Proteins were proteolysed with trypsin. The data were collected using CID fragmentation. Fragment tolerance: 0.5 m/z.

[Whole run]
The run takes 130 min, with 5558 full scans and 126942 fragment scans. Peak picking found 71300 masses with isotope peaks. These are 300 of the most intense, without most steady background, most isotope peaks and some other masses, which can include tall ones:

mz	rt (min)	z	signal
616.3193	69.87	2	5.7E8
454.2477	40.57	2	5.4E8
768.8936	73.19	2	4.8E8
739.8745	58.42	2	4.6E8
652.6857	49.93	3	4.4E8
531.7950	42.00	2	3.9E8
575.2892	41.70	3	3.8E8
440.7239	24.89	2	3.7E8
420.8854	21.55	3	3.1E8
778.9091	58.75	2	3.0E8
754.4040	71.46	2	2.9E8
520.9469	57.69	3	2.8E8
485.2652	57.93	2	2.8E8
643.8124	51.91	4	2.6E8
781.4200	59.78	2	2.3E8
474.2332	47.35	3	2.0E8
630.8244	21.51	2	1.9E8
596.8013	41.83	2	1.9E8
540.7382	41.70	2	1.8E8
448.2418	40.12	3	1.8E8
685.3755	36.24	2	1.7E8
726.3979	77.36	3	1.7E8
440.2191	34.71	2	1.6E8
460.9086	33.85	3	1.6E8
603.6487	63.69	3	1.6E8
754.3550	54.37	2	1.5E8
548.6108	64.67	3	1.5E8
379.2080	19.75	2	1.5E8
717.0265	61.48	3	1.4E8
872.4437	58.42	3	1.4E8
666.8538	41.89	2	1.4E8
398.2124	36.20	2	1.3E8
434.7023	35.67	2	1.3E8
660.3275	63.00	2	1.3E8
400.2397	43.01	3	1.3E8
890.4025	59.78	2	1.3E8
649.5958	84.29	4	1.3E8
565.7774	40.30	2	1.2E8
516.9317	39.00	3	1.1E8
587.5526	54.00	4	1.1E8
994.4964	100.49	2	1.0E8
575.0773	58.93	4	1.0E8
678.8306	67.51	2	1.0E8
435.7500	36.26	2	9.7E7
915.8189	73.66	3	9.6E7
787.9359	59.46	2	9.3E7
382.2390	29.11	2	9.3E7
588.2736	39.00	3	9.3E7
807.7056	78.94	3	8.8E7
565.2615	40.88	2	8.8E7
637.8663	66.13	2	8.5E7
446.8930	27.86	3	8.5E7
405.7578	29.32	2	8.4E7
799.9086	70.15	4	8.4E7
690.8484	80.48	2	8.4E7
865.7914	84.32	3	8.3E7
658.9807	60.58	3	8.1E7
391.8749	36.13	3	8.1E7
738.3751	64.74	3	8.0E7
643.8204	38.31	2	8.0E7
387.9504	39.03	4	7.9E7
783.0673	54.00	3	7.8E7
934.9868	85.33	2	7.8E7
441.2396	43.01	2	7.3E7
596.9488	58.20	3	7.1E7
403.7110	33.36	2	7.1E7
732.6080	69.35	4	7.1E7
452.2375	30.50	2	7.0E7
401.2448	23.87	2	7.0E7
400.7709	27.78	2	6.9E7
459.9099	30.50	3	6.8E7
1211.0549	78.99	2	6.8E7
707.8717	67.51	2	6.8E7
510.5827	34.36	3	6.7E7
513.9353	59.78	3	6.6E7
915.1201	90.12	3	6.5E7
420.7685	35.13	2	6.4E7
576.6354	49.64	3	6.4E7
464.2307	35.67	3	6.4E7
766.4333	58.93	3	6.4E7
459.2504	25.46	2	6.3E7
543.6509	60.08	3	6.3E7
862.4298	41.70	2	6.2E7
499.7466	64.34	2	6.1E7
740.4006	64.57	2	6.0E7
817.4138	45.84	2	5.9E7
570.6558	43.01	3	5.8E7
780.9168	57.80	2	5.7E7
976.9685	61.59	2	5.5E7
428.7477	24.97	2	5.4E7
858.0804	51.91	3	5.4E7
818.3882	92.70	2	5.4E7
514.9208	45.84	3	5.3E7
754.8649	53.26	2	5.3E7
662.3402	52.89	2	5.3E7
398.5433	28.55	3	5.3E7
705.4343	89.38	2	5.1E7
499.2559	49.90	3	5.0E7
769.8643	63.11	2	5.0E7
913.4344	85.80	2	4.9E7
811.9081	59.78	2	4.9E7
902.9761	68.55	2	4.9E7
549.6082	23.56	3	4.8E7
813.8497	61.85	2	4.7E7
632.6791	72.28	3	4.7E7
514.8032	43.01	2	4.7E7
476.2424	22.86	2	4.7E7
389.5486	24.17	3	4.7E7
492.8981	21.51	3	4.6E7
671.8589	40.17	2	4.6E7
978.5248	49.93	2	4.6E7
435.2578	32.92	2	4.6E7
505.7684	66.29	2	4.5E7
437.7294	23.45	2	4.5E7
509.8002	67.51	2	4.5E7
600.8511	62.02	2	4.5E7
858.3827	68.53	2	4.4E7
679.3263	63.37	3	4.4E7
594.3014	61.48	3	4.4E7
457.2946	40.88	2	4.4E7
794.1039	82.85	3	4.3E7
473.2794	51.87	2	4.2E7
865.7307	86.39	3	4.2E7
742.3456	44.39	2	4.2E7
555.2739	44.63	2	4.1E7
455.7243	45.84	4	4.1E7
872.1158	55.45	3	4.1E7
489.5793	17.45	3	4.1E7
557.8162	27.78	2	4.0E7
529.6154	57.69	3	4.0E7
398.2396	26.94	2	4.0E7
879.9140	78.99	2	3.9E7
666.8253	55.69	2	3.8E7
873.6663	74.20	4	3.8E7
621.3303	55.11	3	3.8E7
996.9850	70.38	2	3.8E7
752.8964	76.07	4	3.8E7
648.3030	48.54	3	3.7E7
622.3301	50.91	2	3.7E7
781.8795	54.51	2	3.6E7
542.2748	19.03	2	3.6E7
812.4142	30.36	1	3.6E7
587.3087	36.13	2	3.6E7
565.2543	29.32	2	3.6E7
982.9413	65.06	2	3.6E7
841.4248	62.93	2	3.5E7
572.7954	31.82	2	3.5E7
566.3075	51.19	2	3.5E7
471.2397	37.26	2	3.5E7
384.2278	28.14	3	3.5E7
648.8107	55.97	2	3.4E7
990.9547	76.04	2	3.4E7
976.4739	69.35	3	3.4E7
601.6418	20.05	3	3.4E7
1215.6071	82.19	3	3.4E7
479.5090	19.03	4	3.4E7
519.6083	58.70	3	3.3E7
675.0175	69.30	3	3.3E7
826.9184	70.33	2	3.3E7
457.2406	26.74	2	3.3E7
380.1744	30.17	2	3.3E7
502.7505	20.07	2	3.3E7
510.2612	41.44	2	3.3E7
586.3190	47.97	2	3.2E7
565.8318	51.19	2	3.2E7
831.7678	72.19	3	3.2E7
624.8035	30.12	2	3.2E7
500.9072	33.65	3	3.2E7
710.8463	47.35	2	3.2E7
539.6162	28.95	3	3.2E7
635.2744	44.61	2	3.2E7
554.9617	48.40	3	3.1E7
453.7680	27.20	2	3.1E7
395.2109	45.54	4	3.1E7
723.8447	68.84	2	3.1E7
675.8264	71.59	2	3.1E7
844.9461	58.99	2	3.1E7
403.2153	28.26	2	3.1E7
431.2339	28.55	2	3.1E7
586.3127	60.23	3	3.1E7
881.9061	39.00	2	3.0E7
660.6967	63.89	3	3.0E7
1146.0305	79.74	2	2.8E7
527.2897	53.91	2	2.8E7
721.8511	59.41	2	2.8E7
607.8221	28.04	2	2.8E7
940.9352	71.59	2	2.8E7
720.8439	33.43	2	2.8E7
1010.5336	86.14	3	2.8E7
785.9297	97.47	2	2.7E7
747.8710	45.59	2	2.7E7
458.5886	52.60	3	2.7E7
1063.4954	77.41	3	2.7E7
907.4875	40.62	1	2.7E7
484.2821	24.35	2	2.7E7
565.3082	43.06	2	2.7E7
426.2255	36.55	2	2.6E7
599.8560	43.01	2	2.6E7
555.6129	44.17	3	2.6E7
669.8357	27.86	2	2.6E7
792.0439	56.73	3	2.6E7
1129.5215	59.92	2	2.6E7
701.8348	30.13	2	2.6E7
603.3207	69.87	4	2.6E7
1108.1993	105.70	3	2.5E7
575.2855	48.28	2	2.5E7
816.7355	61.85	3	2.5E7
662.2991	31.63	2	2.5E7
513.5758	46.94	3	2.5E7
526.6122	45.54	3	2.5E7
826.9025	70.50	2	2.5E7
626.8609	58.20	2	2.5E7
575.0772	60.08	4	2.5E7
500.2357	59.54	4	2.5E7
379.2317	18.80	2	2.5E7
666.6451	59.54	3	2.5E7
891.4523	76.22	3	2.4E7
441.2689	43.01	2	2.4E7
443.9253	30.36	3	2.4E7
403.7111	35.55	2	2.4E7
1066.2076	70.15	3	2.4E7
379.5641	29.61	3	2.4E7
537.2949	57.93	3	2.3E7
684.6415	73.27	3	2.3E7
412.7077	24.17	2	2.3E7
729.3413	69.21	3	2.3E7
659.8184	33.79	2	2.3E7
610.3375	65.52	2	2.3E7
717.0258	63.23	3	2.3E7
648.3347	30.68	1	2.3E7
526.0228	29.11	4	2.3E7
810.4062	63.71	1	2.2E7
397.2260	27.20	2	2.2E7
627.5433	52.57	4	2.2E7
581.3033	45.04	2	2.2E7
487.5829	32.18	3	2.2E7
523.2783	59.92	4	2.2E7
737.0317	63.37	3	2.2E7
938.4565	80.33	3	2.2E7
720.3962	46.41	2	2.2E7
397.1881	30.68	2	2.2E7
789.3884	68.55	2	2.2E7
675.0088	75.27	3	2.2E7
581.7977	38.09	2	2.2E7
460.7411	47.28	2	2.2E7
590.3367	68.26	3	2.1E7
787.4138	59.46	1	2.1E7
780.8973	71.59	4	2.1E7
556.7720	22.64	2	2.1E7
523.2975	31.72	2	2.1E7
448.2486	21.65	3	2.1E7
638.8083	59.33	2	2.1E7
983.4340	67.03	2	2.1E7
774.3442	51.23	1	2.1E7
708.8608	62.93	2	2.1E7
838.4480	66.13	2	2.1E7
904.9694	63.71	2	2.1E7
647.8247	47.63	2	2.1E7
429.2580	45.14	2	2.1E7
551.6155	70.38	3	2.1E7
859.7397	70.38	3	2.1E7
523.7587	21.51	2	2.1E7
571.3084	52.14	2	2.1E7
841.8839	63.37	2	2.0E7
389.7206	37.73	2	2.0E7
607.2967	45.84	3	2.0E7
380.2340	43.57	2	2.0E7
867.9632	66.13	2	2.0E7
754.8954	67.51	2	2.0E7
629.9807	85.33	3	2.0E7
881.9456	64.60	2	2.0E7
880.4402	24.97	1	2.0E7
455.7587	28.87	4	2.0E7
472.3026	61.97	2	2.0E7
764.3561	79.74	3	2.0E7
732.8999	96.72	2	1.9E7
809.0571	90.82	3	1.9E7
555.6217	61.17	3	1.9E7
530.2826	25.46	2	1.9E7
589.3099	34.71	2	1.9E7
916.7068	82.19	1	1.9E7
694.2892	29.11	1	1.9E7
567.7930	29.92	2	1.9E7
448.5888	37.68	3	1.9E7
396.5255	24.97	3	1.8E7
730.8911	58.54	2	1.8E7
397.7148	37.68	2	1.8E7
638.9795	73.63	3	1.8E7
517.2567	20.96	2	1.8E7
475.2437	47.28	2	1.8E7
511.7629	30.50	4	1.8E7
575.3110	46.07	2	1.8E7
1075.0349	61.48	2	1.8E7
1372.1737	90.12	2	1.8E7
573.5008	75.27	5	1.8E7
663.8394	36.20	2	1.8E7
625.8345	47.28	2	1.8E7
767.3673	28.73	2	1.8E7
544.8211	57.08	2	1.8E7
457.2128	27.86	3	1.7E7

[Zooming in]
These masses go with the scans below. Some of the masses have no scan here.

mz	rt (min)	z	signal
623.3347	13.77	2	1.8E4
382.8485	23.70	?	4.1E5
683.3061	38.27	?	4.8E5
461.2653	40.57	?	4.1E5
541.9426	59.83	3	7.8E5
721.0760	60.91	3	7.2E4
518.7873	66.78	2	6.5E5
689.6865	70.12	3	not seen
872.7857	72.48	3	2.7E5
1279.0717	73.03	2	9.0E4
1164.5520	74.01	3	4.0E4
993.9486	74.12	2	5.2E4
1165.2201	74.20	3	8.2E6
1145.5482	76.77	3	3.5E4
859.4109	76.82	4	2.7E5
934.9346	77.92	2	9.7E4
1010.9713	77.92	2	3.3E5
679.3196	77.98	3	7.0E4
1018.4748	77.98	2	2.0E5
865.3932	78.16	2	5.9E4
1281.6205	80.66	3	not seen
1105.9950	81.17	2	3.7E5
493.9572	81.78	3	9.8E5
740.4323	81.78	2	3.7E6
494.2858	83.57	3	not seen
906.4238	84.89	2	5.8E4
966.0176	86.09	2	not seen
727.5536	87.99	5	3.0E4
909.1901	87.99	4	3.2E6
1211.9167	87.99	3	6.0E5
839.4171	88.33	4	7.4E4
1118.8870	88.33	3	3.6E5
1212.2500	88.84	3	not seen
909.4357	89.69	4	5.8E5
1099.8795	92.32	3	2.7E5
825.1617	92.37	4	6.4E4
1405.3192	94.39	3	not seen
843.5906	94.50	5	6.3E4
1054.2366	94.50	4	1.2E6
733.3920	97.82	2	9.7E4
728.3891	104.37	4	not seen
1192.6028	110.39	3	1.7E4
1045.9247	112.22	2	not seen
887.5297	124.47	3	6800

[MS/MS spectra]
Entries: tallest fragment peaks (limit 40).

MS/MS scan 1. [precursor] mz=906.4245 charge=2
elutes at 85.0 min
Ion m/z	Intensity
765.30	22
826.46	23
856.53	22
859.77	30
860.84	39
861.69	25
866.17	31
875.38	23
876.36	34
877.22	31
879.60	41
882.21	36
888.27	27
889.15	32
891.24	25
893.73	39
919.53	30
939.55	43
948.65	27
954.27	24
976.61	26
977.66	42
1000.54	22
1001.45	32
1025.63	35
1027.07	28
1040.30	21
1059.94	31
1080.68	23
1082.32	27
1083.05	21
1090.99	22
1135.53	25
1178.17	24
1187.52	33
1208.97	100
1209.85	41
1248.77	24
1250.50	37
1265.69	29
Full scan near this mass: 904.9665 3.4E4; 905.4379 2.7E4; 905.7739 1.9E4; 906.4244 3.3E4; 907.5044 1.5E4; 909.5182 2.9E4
Putative peptide: MVTMVEIDQMVIDGCK
How sure: 0.45
Alternative assignments: anything else (prob. 0.55)
Fragment matches: 765.30 = y7, 893.73 = y8, 919.53 = b8, 1250.50 = y11

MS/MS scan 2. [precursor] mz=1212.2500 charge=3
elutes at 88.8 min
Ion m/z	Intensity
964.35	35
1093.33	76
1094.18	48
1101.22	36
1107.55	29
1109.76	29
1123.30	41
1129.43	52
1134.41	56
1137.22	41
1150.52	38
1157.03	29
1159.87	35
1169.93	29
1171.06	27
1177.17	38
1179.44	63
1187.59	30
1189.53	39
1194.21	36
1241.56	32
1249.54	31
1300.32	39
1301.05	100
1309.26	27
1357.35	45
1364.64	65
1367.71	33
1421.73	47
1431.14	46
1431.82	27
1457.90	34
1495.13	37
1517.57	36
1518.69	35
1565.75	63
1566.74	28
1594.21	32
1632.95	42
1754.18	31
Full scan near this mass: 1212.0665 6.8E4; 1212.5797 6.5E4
Putative peptide: KIEFEQFLPMMQAISNNKDQGGYEDFVEGLR isolated at M+1
How sure: 0.45
Alternative assignments: anything else (prob. 0.55)
Fragment matches: 964.35 = y8 or y17(2+), 1241.56 = y11, 1300.32 = y23(2+), 1457.90 = b25(2+)

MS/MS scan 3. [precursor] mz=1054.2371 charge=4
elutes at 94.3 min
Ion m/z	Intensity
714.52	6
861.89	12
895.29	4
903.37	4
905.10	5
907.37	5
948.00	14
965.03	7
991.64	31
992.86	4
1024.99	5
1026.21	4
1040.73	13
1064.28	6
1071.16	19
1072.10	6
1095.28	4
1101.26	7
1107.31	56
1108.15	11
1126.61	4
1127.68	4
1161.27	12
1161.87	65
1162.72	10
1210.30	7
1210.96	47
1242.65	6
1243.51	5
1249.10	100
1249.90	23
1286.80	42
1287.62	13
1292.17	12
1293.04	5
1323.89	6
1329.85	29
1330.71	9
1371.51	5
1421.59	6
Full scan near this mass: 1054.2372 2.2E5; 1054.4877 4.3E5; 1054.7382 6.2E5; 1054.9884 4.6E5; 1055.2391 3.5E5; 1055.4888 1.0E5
Putative peptide: LNEIDFYEAFMEEPMTIPDKPNSEEEIVSFVEEHR
How sure: 0.99
Alternative assignments: none
Fragment matches: 861.89 = y22(3+), 895.29 = b7, 903.37 = y7, 948.00 = y24(3+), 965.03 = y16(2+), 991.64 = y25(3+), 1040.73 = y26(3+), 1064.28 = y27(3+), 1071.16 = y18(2+), 1107.31 = y28(3+), 1161.87 = y29(3+), 1210.96 = y30(3+), 1242.65 = b10, 1249.10 = y31(3+), 1286.80 = y32(3+), 1292.17 = y22(2+), 1329.85 = y33(3+)

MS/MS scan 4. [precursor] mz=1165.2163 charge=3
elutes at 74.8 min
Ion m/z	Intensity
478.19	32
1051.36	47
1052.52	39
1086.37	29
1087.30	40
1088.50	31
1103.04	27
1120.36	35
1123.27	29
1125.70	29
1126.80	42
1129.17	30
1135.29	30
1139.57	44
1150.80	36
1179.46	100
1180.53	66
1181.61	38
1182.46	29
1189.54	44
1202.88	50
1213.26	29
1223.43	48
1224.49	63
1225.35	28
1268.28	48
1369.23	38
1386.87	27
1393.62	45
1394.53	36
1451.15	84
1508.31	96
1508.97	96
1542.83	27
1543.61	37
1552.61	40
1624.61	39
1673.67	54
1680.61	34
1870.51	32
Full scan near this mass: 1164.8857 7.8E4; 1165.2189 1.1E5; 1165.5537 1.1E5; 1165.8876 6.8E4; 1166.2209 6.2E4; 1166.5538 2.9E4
Putative peptide: FRC[+57.0215]PETLFQPSFIGMESAGIHETTYN[+0.9840]SIMK isolated at M+1
How sure: 0.85
Alternative assignments: FRC[+57.0215]PETLFQ[+0.9840]PSFIGMESAGIHETTYNSIMK isolated at M+1 (prob. 0.05)
Fragment matches under the best match: 478.19 = y4, 1051.36 = b8, 1052.52 = b8 M+1, 1087.30 = y9, 1135.29 = b20(2+), 1179.46 = b9, 1180.53 = b9 M+1, 1213.26 = y22-NH3(2+), 1224.49 = y10, 1225.35 = y10 M+1, 1268.28 = b22(2+), 1369.23 = b24(2+), 1394.53 = y12, 1451.15 = b25(2+), 1508.31 = b26(2+), 1542.83 = b27-H2O(2+), 1552.61 = y14, 1673.67 = b29(2+) or y29(2+), 1680.61 = b14

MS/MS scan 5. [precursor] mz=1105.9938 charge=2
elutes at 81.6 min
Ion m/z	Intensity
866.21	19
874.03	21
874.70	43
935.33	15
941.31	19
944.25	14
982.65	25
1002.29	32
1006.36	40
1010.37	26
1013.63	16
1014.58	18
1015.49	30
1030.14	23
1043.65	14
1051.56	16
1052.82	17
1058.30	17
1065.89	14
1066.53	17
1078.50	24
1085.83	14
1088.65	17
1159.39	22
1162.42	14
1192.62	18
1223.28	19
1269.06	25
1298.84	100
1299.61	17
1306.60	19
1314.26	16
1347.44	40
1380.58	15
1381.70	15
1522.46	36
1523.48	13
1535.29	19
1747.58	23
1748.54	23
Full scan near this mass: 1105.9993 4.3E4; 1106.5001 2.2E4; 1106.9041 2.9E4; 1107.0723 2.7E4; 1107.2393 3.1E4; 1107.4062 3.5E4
Putative peptide: ISFDPQDTFESEFYLDEK isolated at M+1
How sure: 0.45
Alternative assignments: anything else (prob. 0.55)
Fragment matches: 874.70 = y14(2+), 1159.39 = y9, 1162.42 = b10-H2O, 1522.46 = y12, 1523.48 = y12 M+1, 1747.58 = y14, 1748.54 = y14 M+1

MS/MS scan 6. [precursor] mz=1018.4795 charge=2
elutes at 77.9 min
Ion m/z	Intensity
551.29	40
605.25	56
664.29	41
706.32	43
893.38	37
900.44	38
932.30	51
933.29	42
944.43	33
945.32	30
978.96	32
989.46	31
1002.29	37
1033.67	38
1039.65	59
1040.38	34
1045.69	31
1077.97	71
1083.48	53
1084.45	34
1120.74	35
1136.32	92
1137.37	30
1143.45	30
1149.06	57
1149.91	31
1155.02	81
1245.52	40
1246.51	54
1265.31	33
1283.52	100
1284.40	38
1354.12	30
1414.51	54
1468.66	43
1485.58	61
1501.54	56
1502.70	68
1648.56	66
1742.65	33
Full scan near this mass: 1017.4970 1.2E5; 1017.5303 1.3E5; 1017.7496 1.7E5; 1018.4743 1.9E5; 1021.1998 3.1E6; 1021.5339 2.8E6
Putative peptide: SSNVFSMFDQTQIQEFK
How sure: 0.99
Alternative assignments: none
Fragment matches: 551.29 = y4, 605.25 = b6-NH3, 664.29 = y5, 893.38 = y7, 900.44 = b8, 1136.32 = y9, 1137.37 = y9 M+1, 1143.45 = b10, 1283.52 = y10, 1284.40 = y10 M+1, 1414.51 = y11, 1485.58 = b13, 1501.54 = y12, 1648.56 = y13, 1742.65 = b15

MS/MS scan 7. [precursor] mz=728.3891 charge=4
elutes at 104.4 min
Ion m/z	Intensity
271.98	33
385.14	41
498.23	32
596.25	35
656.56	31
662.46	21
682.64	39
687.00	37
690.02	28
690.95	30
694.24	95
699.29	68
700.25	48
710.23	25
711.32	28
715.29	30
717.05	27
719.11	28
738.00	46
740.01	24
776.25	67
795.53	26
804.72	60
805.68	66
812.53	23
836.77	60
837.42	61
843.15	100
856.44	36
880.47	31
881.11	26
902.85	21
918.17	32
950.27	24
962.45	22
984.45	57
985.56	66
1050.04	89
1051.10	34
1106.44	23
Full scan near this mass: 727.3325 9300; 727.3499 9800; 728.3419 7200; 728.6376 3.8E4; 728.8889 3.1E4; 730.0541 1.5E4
Putative peptide: GGPQSVIHVLADEVQHCQSILNSLLPR
How sure: 0.90
Alternative assignments: none
Fragment matches: 271.98 = y2, 385.14 = y3, 498.23 = y4, 690.95 = y12(2+), 699.29 = y6, 738.00 = b21(3+), 776.25 = b8 or b22(3+), 804.72 = y14(2+), 812.53 = y7, 880.47 = b25(3+), 950.27 = b18(2+), 962.45 = y17(2+), 1050.04 = b20(2+), 1106.44 = b21(2+)

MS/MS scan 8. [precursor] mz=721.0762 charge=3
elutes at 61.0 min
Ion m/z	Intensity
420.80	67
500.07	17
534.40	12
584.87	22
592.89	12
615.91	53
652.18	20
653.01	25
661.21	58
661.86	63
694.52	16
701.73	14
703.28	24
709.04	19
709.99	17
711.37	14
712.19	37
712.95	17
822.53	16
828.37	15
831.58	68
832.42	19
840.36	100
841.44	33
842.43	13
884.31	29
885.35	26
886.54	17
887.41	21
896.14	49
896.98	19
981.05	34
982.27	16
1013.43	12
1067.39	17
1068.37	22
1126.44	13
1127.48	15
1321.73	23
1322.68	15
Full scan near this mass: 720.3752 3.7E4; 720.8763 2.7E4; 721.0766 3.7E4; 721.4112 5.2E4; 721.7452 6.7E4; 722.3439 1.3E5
Putative peptide: SLGIEPVKPIGTEPGPSILEK
How sure: 0.90
Alternative assignments: none
Fragment matches: 420.80 = y8(2+), 500.07 = b5, 661.86 = b13(2+), 831.58 = y16(2+), 840.36 = y8, 841.44 = y8 M+1, 896.14 = y17(2+), 981.05 = y19(2+), 1127.48 = y11, 1321.73 = b13, 1322.68 = b13 M+1

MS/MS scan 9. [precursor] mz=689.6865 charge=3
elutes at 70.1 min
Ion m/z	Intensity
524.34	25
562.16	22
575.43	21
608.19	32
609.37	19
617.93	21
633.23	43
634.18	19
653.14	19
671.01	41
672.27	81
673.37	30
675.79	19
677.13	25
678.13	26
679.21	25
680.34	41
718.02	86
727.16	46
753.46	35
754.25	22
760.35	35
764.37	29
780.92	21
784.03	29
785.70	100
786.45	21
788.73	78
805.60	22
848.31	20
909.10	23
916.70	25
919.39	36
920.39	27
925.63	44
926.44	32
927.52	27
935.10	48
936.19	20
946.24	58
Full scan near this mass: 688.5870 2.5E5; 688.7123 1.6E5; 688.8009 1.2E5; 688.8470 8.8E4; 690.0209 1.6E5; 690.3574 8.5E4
Putative peptide: VVSYLAGC[+57.0215]GLQSC[+57.0215]PMLLAK
How sure: 0.90
Alternative assignments: none
Fragment matches: 524.34 = y9(2+), 562.16 = b5, 633.23 = b6, 634.18 = b6 M+1, 672.27 = y6, 673.37 = y6 M+1, 718.02 = y13(2+), 753.46 = y14(2+), 919.39 = y8, 920.39 = y8 M+1, 925.63 = b17(2+), 935.10 = y17(2+)

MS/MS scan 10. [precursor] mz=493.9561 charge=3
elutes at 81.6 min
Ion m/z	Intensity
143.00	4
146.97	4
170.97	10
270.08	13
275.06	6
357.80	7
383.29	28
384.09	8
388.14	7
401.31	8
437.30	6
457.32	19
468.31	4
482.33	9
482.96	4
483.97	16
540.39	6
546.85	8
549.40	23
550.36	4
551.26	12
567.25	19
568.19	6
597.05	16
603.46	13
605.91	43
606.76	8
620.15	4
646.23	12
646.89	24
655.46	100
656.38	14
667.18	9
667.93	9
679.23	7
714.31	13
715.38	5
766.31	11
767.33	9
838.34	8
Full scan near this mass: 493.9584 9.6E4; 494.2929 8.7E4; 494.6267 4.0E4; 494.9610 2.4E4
Putative peptide: GLVLIAFSQYLQK
How sure: 0.99
Alternative assignments: none
Fragment matches: 143.00 = a2, 146.97 = y1, 170.97 = b2, 270.08 = b3, 275.06 = y2, 357.80 = b7(2+), 388.14 = y3, 401.31 = b8(2+), 457.32 = y7(2+), 468.31 = a5, 540.39 = y9-H2O(2+), 546.85 = b10(2+), 549.40 = y9(2+), 551.26 = y4, 567.25 = b6, 568.19 = b6 M+1, 603.46 = b11(2+), 605.91 = y10(2+), 655.46 = y11(2+), 667.18 = b12(2+), 679.23 = y5, 714.31 = b7, 715.38 = b7 M+1, 766.31 = y6

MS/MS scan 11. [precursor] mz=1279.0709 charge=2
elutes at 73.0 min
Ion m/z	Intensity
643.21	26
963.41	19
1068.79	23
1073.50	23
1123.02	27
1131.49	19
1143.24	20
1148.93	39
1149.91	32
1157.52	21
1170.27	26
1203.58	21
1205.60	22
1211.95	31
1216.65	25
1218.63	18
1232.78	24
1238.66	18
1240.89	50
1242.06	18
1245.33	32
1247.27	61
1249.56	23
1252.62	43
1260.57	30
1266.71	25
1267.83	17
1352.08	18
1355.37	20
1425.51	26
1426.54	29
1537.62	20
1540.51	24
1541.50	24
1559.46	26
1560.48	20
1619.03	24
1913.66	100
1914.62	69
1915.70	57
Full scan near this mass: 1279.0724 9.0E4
Putative peptide: GSVHDFPEFDANQDAEALYTAMK isolated at M+1
How sure: 0.50
Alternative assignments: GSVHDFPEFDAN[+0.9840]QDAEALYTAMK (prob. 0.25); GSVHDFPEFDANQ[+0.9840]DAEALYTAMK (prob. 0.05); anything else (prob. 0.20)
Fragment matches under the best match: 643.21 = b6, 1205.60 = b22(2+), 1240.89 = y22-H2O(2+), 1425.51 = y13, 1426.54 = b13-H2O, 1540.51 = y14, 1559.46 = b14, 1560.48 = b14 M+1, 1913.66 = y17, 1914.62 = y17 M+1

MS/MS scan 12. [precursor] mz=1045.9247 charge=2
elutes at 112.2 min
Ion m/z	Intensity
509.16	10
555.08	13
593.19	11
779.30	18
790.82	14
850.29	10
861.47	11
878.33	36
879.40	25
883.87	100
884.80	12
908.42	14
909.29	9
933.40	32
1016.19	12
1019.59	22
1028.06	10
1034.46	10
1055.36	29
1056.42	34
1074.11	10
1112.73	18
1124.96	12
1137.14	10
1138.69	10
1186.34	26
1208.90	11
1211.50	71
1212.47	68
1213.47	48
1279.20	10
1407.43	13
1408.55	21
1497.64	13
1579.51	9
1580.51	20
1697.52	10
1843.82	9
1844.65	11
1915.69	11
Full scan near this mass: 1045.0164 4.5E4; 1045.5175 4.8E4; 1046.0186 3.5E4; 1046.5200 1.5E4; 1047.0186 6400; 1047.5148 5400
Putative peptide: not identified

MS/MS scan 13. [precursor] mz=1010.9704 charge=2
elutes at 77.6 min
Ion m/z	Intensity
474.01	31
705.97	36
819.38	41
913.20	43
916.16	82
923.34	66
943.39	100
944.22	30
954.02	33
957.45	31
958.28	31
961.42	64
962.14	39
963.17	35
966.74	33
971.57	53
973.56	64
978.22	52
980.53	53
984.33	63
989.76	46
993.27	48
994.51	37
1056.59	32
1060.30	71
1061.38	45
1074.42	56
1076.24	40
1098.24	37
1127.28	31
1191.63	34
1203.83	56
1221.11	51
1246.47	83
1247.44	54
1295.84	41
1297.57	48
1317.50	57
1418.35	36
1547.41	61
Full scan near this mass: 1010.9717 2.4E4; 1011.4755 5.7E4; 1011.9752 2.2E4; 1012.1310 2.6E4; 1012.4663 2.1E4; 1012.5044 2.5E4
Putative peptide: IGGSEEMAWLQICEPTEK
How sure: 0.99
Alternative assignments: none
Fragment matches: 474.01 = y4, 705.97 = y6, 819.38 = y7, 961.42 = b9, 1060.30 = y9, 1061.38 = y9 M+1, 1074.42 = b10, 1246.47 = y10, 1247.44 = y10 M+1, 1317.50 = y11, 1418.35 = b13, 1547.41 = b14

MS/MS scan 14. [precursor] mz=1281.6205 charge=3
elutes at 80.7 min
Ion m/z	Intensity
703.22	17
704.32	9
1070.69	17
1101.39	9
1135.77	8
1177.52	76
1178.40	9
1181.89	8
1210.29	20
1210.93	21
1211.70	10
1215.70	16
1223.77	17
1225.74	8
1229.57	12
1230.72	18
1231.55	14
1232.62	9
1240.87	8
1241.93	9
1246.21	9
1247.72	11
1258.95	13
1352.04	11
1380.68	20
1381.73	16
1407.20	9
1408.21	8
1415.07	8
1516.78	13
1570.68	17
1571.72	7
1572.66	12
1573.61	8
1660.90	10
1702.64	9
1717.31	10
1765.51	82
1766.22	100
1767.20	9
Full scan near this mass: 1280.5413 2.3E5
Putative peptide: NVVPIC[+57.0215]QPSAGVHIVMPGYYSPENMGLLDPATSDGR isolated at M+1
How sure: 0.35
Alternative assignments: NVVPIC[+57.0215]QPSAGVHIVMPGYYSPEN[+0.9840]MGLLDPATSDGR (prob. 0.20); anything else (prob. 0.45)
Fragment matches under the best match: 703.22 = y7, 704.32 = y7 M+1, 1070.69 = y20(2+), 1101.39 = y11, 1177.52 = y33(3+), 1210.29 = y34(3+), 1241.93 = y23(2+), 1415.07 = y27-H2O(2+), 1570.68 = b29(2+), 1572.66 = y15, 1573.61 = y15 M+1, 1702.64 = b16, 1765.51 = y33(2+)

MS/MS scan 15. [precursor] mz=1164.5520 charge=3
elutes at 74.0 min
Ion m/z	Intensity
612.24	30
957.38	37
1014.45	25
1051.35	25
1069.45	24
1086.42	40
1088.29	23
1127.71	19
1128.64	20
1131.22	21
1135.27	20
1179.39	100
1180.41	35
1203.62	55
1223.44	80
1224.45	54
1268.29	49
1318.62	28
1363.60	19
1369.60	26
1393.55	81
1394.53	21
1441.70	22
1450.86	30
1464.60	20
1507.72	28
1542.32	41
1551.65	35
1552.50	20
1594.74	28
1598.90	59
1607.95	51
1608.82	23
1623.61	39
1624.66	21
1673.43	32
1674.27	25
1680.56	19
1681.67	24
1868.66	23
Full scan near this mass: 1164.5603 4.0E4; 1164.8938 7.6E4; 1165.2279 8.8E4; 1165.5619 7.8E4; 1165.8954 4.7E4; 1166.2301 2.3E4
Putative peptide: FRC[+57.0215]PETLFQPSFIGMESAGIHETTYNSIMK
How sure: 0.99
Alternative assignments: none
Fragment matches: 612.24 = y10(2+), 957.38 = y8, 1014.45 = b17(2+), 1051.35 = b8, 1069.45 = b19-H2O(2+) or y9-NH3, 1086.42 = y9, 1135.27 = b20(2+), 1179.39 = b9, 1180.41 = b9 M+1, 1203.62 = b21(2+), 1223.44 = y10, 1224.45 = y10 M+1, 1268.29 = b22(2+), 1318.62 = b23(2+), 1363.60 = b11, 1369.60 = b24(2+), 1393.55 = y12, 1394.53 = y12 M+1, 1441.70 = b25-H2O(2+), 1450.86 = b25(2+), 1464.60 = y13, 1507.72 = b26(2+), 1542.32 = b27-H2O(2+), 1551.65 = y14, 1552.50 = y14 M+1, 1594.74 = y28(2+), 1607.95 = b28(2+), 1623.61 = b13, 1624.66 = b13 M+1, 1673.43 = b29(2+), 1680.56 = y15 or b14, 1868.66 = y17

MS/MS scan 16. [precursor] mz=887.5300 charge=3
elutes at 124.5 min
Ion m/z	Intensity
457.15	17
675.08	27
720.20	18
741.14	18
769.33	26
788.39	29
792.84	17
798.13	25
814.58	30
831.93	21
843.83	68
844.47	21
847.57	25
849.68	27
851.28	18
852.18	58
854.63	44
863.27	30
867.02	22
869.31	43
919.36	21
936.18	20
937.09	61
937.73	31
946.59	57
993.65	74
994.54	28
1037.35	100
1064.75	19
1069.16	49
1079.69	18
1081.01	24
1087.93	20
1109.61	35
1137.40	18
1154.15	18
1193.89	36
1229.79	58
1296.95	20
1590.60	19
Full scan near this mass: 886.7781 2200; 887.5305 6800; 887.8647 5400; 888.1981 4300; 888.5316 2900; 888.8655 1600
Putative peptide: GLAIPQVWLSGVAVVVLAVLSSGGLAAL
How sure: 0.60
Alternative assignments: anything else (prob. 0.40)
Fragment matches: 788.39 = y9, 847.57 = b8-H2O, 852.18 = b17(2+), 937.09 = b19(2+), 993.65 = b20(2+), 1037.35 = b21(2+), 1081.01 = b22(2+), 1109.61 = b23(2+), 1229.79 = b26(2+)

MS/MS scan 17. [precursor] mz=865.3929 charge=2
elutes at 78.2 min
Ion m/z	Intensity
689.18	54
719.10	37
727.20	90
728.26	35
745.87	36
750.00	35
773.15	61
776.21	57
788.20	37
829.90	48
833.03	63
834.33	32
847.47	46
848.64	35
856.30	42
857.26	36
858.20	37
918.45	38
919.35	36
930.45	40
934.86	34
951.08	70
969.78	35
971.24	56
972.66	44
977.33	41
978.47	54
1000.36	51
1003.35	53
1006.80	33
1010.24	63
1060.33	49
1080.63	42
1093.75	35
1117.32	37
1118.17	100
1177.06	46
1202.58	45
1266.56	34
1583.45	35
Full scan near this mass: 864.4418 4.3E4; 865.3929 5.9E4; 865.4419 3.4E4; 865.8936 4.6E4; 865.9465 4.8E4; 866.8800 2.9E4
Putative peptide: VADECIQIMGGMGFMK
How sure: 0.65
Alternative assignments: anything else (prob. 0.35)
Fragment matches: 727.20 = y7, 728.26 = y7 M+1, 856.30 = precursor-H2O(2+), 858.20 = y8, 971.24 = y9, 1003.35 = b9, 1060.33 = b10, 1117.32 = b11

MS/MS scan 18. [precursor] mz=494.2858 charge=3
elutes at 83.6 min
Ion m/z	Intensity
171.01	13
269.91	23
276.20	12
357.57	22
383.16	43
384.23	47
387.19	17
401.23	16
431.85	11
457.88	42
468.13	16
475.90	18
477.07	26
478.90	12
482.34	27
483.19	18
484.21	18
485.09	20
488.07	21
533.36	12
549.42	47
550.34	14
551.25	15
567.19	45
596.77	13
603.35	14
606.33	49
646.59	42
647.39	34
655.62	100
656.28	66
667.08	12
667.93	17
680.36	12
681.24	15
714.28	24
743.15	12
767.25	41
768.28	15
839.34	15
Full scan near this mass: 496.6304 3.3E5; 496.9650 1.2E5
Compared with scan 10, this peptide measures about 0.99 Da heavier. Shared peaks include scan 10's b6, b7, b7(2+), b8(2+), y4, y9(2+), y10(2+) and y11(2+).
Putative peptide: GLVLIAFSQ[+0.9840]YLQK
How sure: 0.70
Alternative assignments: GLVLIAFSQYLQ[+0.9840]K (prob. 0.30)
Fragment matches under the best match: 171.01 = b2, 269.91 = b3, 276.20 = y4(2+), 357.57 = b7(2+), 383.16 = b4, 384.23 = y6(2+), 401.23 = b8(2+), 457.88 = y7(2+), 549.42 = y9(2+), 551.25 = y4, 567.19 = b6, 606.33 = y10(2+), 655.62 = y11(2+), 667.93 = b12(2+), 714.28 = b7, 767.25 = y6, 768.28 = y6 M+1

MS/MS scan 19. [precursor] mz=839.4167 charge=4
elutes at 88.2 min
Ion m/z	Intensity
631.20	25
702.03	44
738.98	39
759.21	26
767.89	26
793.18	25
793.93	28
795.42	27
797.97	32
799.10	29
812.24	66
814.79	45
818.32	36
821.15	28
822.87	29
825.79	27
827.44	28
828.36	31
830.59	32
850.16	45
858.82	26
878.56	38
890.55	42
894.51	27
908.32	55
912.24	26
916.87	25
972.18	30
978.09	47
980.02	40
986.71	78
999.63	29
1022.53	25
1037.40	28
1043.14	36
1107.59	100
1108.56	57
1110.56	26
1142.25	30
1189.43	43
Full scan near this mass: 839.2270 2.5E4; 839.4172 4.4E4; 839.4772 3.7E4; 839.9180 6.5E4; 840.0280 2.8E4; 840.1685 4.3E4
Putative peptide: VLGAHILGPGAGEMVNEAALALEYGASC[+57.0215]EDIAR
How sure: 0.90
Alternative assignments: none
Fragment matches: 759.21 = b16(2+), 850.16 = y7, 858.82 = b18(2+), 894.51 = b19(2+), 978.09 = y9, 986.71 = b21(2+), 1043.14 = b22(2+), 1107.59 = b23(2+), 1189.43 = b24(2+)

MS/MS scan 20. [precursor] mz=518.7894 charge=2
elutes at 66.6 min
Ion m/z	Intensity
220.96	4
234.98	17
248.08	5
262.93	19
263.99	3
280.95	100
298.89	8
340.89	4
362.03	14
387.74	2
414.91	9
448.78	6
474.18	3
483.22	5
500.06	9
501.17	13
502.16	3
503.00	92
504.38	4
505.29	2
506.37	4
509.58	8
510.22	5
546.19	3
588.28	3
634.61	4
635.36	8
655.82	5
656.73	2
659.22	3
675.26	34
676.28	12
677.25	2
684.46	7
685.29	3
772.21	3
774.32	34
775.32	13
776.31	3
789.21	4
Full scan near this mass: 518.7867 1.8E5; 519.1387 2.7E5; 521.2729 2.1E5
Putative peptide: DFVSNLLTK
How sure: 0.99
Alternative assignments: none
Fragment matches: 234.98 = a2, 248.08 = y2, 262.93 = b2, 362.03 = b3, 387.74 = y7(2+), 474.18 = y4, 588.28 = y5, 659.22 = b6-NH3, 675.26 = y6, 772.21 = b7-NH3, 774.32 = y7, 775.32 = y7 M+1, 789.21 = b7

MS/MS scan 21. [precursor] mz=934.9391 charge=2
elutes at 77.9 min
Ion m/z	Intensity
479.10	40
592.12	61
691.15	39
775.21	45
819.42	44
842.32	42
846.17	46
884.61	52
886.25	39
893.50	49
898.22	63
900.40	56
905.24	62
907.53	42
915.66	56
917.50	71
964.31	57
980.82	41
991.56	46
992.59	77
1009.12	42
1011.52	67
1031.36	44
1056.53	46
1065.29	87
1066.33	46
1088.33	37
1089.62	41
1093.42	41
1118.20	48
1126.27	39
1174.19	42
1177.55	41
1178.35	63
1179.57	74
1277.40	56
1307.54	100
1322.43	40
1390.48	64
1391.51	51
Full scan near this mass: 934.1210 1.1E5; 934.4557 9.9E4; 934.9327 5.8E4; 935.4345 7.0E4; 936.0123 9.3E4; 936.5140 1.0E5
Putative peptide: MVTMVEIDQMVIDGC[+57.0215]K
How sure: 0.90
Alternative assignments: none
Fragment matches: 479.10 = y4, 592.12 = y5, 691.15 = y6 or b6, 1065.29 = y9, 1066.33 = y9 M+1, 1178.35 = y10, 1277.40 = b11, 1307.54 = y11, 1390.48 = b12, 1391.51 = b12 M+1

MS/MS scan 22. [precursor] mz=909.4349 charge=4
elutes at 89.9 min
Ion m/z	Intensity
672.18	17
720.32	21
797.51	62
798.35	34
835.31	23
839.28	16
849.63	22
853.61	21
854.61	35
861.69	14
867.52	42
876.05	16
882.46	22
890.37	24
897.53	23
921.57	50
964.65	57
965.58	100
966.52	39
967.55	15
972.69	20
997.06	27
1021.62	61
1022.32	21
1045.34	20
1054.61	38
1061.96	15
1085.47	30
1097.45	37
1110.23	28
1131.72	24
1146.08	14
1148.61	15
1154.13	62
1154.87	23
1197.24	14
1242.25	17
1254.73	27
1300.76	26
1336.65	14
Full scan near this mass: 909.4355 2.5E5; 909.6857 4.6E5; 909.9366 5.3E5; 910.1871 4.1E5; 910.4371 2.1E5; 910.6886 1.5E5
Putative peptide: KIEFEQFLPMMQAISNN[+0.9840]KDQGGYEDFVEGLR
How sure: 0.30
Alternative assignments: KIEFEQFLPMMQAISN[+0.9840]NKDQGGYEDFVEGLR (prob. 0.25); KIEFEQFLPMMQAISNNKDQ[+0.9840]GGYEDFVEGLR (prob. 0.20); anything else (prob. 0.25)
Fragment matches under the best match: 720.32 = y6, 797.51 = b13(2+), 835.31 = y7 or y22(3+), 867.52 = y23(3+), 897.53 = b15(2+), 921.57 = y16(2+), 964.65 = y8, 972.69 = b25(3+), 997.06 = y26(3+), 1021.62 = y18(2+), 1054.61 = b27(3+), 1254.73 = b22(2+), 1300.76 = y23(2+)

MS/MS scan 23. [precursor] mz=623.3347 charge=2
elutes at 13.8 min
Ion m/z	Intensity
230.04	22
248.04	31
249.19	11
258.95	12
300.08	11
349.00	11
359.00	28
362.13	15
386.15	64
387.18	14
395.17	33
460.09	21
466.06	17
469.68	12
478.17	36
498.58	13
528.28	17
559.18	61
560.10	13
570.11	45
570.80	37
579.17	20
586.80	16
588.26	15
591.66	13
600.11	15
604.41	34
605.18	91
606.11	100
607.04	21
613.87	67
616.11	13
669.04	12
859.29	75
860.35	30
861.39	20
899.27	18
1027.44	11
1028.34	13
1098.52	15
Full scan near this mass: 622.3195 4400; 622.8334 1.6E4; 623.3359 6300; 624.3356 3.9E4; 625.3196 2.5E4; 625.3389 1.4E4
Putative peptide: RNSAVTTEPAAK isolated at M+1
How sure: 0.70
Alternative assignments: anything else (prob. 0.30)
Fragment matches: 386.15 = y4, 387.18 = y4 M+1, 528.28 = b5, 613.87 = precursor-H2O(2+), 616.11 = y6, 859.29 = b8, 860.35 = b8 M+1, 1027.44 = b10, 1098.52 = b11

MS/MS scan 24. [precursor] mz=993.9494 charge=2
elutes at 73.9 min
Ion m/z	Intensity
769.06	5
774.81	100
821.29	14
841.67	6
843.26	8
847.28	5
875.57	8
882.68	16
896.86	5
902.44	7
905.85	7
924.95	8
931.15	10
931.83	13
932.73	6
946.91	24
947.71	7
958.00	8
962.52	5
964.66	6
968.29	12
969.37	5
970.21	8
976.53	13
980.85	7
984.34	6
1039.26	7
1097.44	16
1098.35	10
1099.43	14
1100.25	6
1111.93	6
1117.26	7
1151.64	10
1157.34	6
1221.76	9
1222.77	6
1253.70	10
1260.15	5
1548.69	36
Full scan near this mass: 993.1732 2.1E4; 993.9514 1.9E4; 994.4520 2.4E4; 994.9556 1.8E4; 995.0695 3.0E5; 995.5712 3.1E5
Putative peptide: LATGSDDNCAAFFEGPPFK
How sure: 0.60
Alternative assignments: anything else (prob. 0.40)
Fragment matches: 821.29 = y7, 931.15 = b10-NH3, 968.29 = y8, 969.37 = y8 M+1, 1039.26 = y9

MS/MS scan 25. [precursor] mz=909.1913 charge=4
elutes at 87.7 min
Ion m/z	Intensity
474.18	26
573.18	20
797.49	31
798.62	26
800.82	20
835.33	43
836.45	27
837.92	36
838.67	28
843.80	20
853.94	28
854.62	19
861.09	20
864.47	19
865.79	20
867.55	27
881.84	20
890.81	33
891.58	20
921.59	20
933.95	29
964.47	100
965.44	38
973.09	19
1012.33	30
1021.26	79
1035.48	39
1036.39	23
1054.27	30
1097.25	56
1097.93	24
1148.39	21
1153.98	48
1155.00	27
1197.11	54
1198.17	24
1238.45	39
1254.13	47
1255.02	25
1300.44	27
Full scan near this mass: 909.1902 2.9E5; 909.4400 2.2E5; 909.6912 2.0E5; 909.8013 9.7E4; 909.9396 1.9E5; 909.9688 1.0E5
Putative peptide: KIEFEQFLPMMQAISNNKDQGGYEDFVEGLR
How sure: 0.90
Alternative assignments: none
Fragment matches: 474.18 = y4, 573.18 = y5, 797.49 = b13(2+), 835.33 = y7, 836.45 = y7 M+1, 853.94 = b14(2+), 890.81 = b23(3+), 933.95 = b24(3+), 964.47 = y8 or y17(2+), 1021.26 = y18(2+) or b26(3+), 1035.48 = b8, 1036.39 = b8 M+1, 1054.27 = b27(3+), 1097.25 = b28(3+), 1153.98 = b30(3+), 1197.11 = b20(2+), 1254.13 = b22(2+), 1300.44 = y23(2+)

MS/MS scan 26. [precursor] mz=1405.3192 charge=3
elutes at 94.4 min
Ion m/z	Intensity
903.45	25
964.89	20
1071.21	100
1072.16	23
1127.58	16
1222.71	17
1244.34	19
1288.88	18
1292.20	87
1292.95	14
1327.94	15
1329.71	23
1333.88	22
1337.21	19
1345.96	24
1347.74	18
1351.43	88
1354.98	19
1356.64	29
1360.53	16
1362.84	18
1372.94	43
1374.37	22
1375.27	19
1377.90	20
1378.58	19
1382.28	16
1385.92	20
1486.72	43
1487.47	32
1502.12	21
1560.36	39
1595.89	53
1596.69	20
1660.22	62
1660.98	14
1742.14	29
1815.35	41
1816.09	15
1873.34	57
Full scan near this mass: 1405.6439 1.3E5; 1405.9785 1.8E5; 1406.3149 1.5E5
Same neutral mass as scan 3, in a different charge state and at about the same time. Shared peaks include that scan's y7, y16(2+), y18(2+), y22(2+) and y33(3+).
Putative peptide: LNEIDFYEAFMEEPMTIPDKPNSEEEIVSFVEEHR
How sure: 0.90
Alternative assignments: none
Fragment matches: 903.45 = y7, 964.89 = y16(2+), 1071.21 = y18(2+), 1127.58 = y19(2+), 1292.20 = y22(2+), 1329.71 = y33(3+), 1486.72 = y25(2+), 1560.36 = y26(2+), 1595.89 = y27(2+), 1660.22 = y28(2+), 1742.14 = y29(2+), 1815.35 = y30(2+)

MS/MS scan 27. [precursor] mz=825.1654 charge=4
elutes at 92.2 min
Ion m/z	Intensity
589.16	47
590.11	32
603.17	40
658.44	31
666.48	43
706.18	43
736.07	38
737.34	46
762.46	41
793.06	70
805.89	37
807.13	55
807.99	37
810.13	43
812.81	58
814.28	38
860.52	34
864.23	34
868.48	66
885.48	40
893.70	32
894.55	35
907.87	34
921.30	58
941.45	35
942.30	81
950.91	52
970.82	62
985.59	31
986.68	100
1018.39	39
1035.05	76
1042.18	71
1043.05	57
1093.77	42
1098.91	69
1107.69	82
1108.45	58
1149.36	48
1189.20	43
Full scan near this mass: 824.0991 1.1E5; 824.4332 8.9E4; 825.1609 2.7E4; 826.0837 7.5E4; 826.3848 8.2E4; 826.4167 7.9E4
Relative to scan 19, this peptide measures about 57.01 Da lighter. Shared peaks include scan 19's b19(2+), b23(2+) and b24(2+). Shifted by that mass: that scan's y9 to 921.30.
Putative peptide: VLGAHILGPGAGEMVNEAALALEYGASCEDIAR
How sure: 0.90
Alternative assignments: none
Fragment matches: 603.17 = y5, 706.18 = y6, 864.23 = y8, 894.55 = b19(2+), 921.30 = y9, 950.91 = b20(2+), 986.68 = b21(2+) or y29(3+), 1107.69 = b23(2+), 1189.20 = b24(2+)

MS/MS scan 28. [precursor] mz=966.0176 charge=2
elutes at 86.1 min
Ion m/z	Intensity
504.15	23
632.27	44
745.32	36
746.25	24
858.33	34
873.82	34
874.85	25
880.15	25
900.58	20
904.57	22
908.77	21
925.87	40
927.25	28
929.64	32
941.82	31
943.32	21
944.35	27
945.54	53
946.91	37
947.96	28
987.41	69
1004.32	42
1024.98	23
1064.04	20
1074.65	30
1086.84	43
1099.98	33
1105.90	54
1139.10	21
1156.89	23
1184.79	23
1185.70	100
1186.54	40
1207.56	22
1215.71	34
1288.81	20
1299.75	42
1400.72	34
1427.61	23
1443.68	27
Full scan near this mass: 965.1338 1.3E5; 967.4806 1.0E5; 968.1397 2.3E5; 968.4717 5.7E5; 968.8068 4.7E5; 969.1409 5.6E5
Putative peptide: AIFQANADLELLQELSR
How sure: 0.99
Alternative assignments: none
Fragment matches: 504.15 = y4, 632.27 = y5, 745.32 = y6, 858.33 = y7, 873.82 = y15(2+), 927.25 = b9-NH3, 944.35 = b9, 987.41 = y8, 1215.71 = y10, 1299.75 = b12, 1400.72 = y12, 1427.61 = b13

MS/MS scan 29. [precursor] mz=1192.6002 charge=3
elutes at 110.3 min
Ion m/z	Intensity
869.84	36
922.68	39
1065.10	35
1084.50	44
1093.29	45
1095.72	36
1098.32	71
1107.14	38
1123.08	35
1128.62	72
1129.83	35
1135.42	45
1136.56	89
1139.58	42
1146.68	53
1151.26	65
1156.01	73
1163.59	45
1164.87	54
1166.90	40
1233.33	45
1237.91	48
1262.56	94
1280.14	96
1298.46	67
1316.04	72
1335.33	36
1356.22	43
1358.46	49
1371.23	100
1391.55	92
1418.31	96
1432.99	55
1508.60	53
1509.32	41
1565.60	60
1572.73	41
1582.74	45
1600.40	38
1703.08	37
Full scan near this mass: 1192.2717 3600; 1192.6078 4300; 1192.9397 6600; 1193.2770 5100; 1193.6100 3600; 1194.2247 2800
Putative peptide: IGLYLSFADGVLAFYDASN[+0.9840]PDVLTPIFSFHER
How sure: 0.25
Alternative assignments: anything else (prob. 0.75)
Fragment matches: 1098.32 = y29(3+), 1128.62 = y19(2+), 1136.56 = b11, 1298.46 = y23(2+), 1356.22 = y24(2+), 1391.55 = y25(2+), 1508.60 = y27(2+), 1565.60 = y28(2+)

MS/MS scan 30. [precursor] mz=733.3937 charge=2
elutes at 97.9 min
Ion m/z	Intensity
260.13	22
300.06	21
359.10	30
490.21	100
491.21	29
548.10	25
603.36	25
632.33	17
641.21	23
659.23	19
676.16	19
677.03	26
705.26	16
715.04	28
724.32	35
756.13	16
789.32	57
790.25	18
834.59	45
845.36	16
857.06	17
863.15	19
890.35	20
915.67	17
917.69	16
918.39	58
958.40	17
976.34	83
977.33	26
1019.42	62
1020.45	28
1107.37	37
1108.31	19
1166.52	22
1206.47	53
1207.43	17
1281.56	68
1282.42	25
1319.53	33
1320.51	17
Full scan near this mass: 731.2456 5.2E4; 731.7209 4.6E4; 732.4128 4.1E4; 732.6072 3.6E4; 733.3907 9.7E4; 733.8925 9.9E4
Putative peptide: ALDFTQ[+0.9840]WLMVLK
How sure: 0.98
Alternative assignments: none
Fragment matches: 260.13 = y2, 300.06 = b3, 359.10 = y3, 490.21 = y4, 491.21 = y4 M+1, 548.10 = b5, 603.36 = y5, 632.33 = y10-H2O(2+), 641.21 = y10(2+), 659.23 = b6-H2O, 724.32 = precursor-H2O(2+), 789.32 = y6, 790.25 = y6 M+1, 845.36 = b7-H2O, 863.15 = b7, 918.39 = y7, 958.40 = b8-H2O, 976.34 = b8, 977.33 = b8 M+1, 1019.42 = y8, 1020.45 = y8 M+1, 1107.37 = b9, 1108.31 = b9 M+1, 1166.52 = y9, 1206.47 = b10, 1207.43 = b10 M+1, 1281.56 = y10, 1282.42 = y10 M+1, 1319.53 = b11, 1320.51 = b11 M+1

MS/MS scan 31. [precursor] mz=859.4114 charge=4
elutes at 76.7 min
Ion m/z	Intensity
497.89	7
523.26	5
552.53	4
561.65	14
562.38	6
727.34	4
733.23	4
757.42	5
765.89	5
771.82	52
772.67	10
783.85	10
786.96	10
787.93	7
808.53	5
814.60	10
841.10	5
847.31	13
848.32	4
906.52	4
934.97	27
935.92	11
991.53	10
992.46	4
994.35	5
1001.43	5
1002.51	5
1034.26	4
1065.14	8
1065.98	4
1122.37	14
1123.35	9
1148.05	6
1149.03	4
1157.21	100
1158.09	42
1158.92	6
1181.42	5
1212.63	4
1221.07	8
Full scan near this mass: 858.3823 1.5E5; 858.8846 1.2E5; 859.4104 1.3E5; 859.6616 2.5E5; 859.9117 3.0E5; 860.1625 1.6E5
Putative peptide: FRCPETLFQPSFIGMESAGIHETTYNSIMK
How sure: 0.90
Alternative assignments: none
Fragment matches: 561.65 = b9(2+), 727.34 = b12(2+), 771.82 = y21(3+), 783.85 = b13(2+) or b21(3+), 814.60 = y22(3+), 841.10 = y15(2+), 847.31 = b7, 848.32 = b7 M+1, 906.52 = y16(2+), 934.97 = y17(2+) or y25(3+), 991.53 = y18(2+), 994.35 = b8, 1065.14 = y19(2+), 1122.37 = b9, 1123.35 = b9 M+1, 1157.21 = y21(2+), 1221.07 = y22(2+)

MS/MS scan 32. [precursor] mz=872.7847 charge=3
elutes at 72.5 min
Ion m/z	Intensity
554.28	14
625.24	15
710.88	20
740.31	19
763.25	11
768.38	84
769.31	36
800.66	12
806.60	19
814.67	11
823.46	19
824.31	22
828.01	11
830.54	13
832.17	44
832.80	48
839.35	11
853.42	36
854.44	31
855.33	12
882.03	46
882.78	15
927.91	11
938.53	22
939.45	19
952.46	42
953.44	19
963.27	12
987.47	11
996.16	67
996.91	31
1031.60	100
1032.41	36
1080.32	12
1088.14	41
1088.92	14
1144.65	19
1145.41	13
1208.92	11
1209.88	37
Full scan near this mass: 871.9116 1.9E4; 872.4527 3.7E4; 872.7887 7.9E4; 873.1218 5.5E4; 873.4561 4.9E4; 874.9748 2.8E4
Putative peptide: VVELLADIVQN[+0.9840]SSLEDSQIEKER isolated at M+1
How sure: 0.85
Alternative assignments: anything else (prob. 0.15)
Fragment matches: 554.28 = b5, 625.24 = b6, 710.88 = y12(2+), 740.31 = b7, 768.38 = y13(2+), 806.60 = b15(2+) or y21(3+), 823.46 = y14-H2O(2+), 832.80 = y14(2+), 853.42 = b8, 882.03 = y15(2+), 938.53 = y16(2+), 952.46 = b9, 953.44 = b9 M+1, 996.16 = y17(2+), 1031.60 = y18(2+), 1088.14 = y19(2+), 1144.65 = y20(2+), 1208.92 = y21(2+)

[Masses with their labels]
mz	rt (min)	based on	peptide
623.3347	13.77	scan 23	RNSAVTTEPAAK isolated at M+1 (uncertain)
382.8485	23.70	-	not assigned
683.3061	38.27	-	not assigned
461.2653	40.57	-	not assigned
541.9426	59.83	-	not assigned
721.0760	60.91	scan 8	SLGIEPVKPIGTEPGPSILEK
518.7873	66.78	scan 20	DFVSNLLTK
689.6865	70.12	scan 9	VVSYLAGC[+57.0215]GLQSC[+57.0215]PMLLAK
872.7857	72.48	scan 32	VVELLADIVQN[+0.9840]SSLEDSQIEKER isolated at M+1
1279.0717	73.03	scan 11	GSVHDFPEFDANQDAEALYTAMK isolated at M+1 (modification uncertain)
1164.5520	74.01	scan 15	FRC[+57.0215]PETLFQPSFIGMESAGIHETTYNSIMK
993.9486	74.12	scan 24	LATGSDDNCAAFFEGPPFK (uncertain)
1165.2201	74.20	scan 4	FRC[+57.0215]PETLFQPSFIGMESAGIHETTYN[+0.9840]SIMK isolated at M+1
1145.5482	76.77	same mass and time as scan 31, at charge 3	FRCPETLFQPSFIGMESAGIHETTYNSIMK
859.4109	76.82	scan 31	FRCPETLFQPSFIGMESAGIHETTYNSIMK
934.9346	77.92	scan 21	MVTMVEIDQMVIDGC[+57.0215]K
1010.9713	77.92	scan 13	IGGSEEMAWLQICEPTEK
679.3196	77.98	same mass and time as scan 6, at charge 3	SSNVFSMFDQTQIQEFK
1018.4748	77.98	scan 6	SSNVFSMFDQTQIQEFK
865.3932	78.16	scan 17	VADECIQIMGGMGFMK (uncertain)
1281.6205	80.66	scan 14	NVVPIC[+57.0215]QPSAGVHIVMPGYYSPENMGLLDPATSDGR isolated at M+1 (only a guess)
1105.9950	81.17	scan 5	ISFDPQDTFESEFYLDEK isolated at M+1 (only a guess)
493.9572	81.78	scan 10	GLVLIAFSQYLQK
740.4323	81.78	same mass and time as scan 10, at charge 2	GLVLIAFSQYLQK
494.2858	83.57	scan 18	GLVLIAFSQ[+0.9840]YLQK (site uncertain)
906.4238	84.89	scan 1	MVTMVEIDQMVIDGCK (only a guess)
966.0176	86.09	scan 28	AIFQANADLELLQELSR
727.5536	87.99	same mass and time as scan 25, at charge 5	KIEFEQFLPMMQAISNNKDQGGYEDFVEGLR
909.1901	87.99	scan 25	KIEFEQFLPMMQAISNNKDQGGYEDFVEGLR
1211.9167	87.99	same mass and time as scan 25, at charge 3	KIEFEQFLPMMQAISNNKDQGGYEDFVEGLR
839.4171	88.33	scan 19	VLGAHILGPGAGEMVNEAALALEYGASC[+57.0215]EDIAR
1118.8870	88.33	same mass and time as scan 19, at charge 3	VLGAHILGPGAGEMVNEAALALEYGASC[+57.0215]EDIAR
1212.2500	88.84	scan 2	KIEFEQFLPMMQAISNNKDQGGYEDFVEGLR isolated at M+1 (only a guess)
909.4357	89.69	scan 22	KIEFEQFLPMMQAISNN[+0.9840]KDQGGYEDFVEGLR (only a guess)
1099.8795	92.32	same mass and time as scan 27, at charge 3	VLGAHILGPGAGEMVNEAALALEYGASCEDIAR
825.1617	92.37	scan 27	VLGAHILGPGAGEMVNEAALALEYGASCEDIAR
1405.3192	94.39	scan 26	LNEIDFYEAFMEEPMTIPDKPNSEEEIVSFVEEHR
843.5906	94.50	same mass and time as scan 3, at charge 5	LNEIDFYEAFMEEPMTIPDKPNSEEEIVSFVEEHR
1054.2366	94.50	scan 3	LNEIDFYEAFMEEPMTIPDKPNSEEEIVSFVEEHR
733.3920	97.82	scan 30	ALDFTQ[+0.9840]WLMVLK
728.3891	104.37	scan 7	GGPQSVIHVLADEVQHCQSILNSLLPR
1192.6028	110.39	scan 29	IGLYLSFADGVLAFYDASN[+0.9840]PDVLTPIFSFHER (only a guess)
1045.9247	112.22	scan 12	not assigned
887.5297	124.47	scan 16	GLAIPQVWLSGVAVVVLAVLSSGGLAAL (uncertain)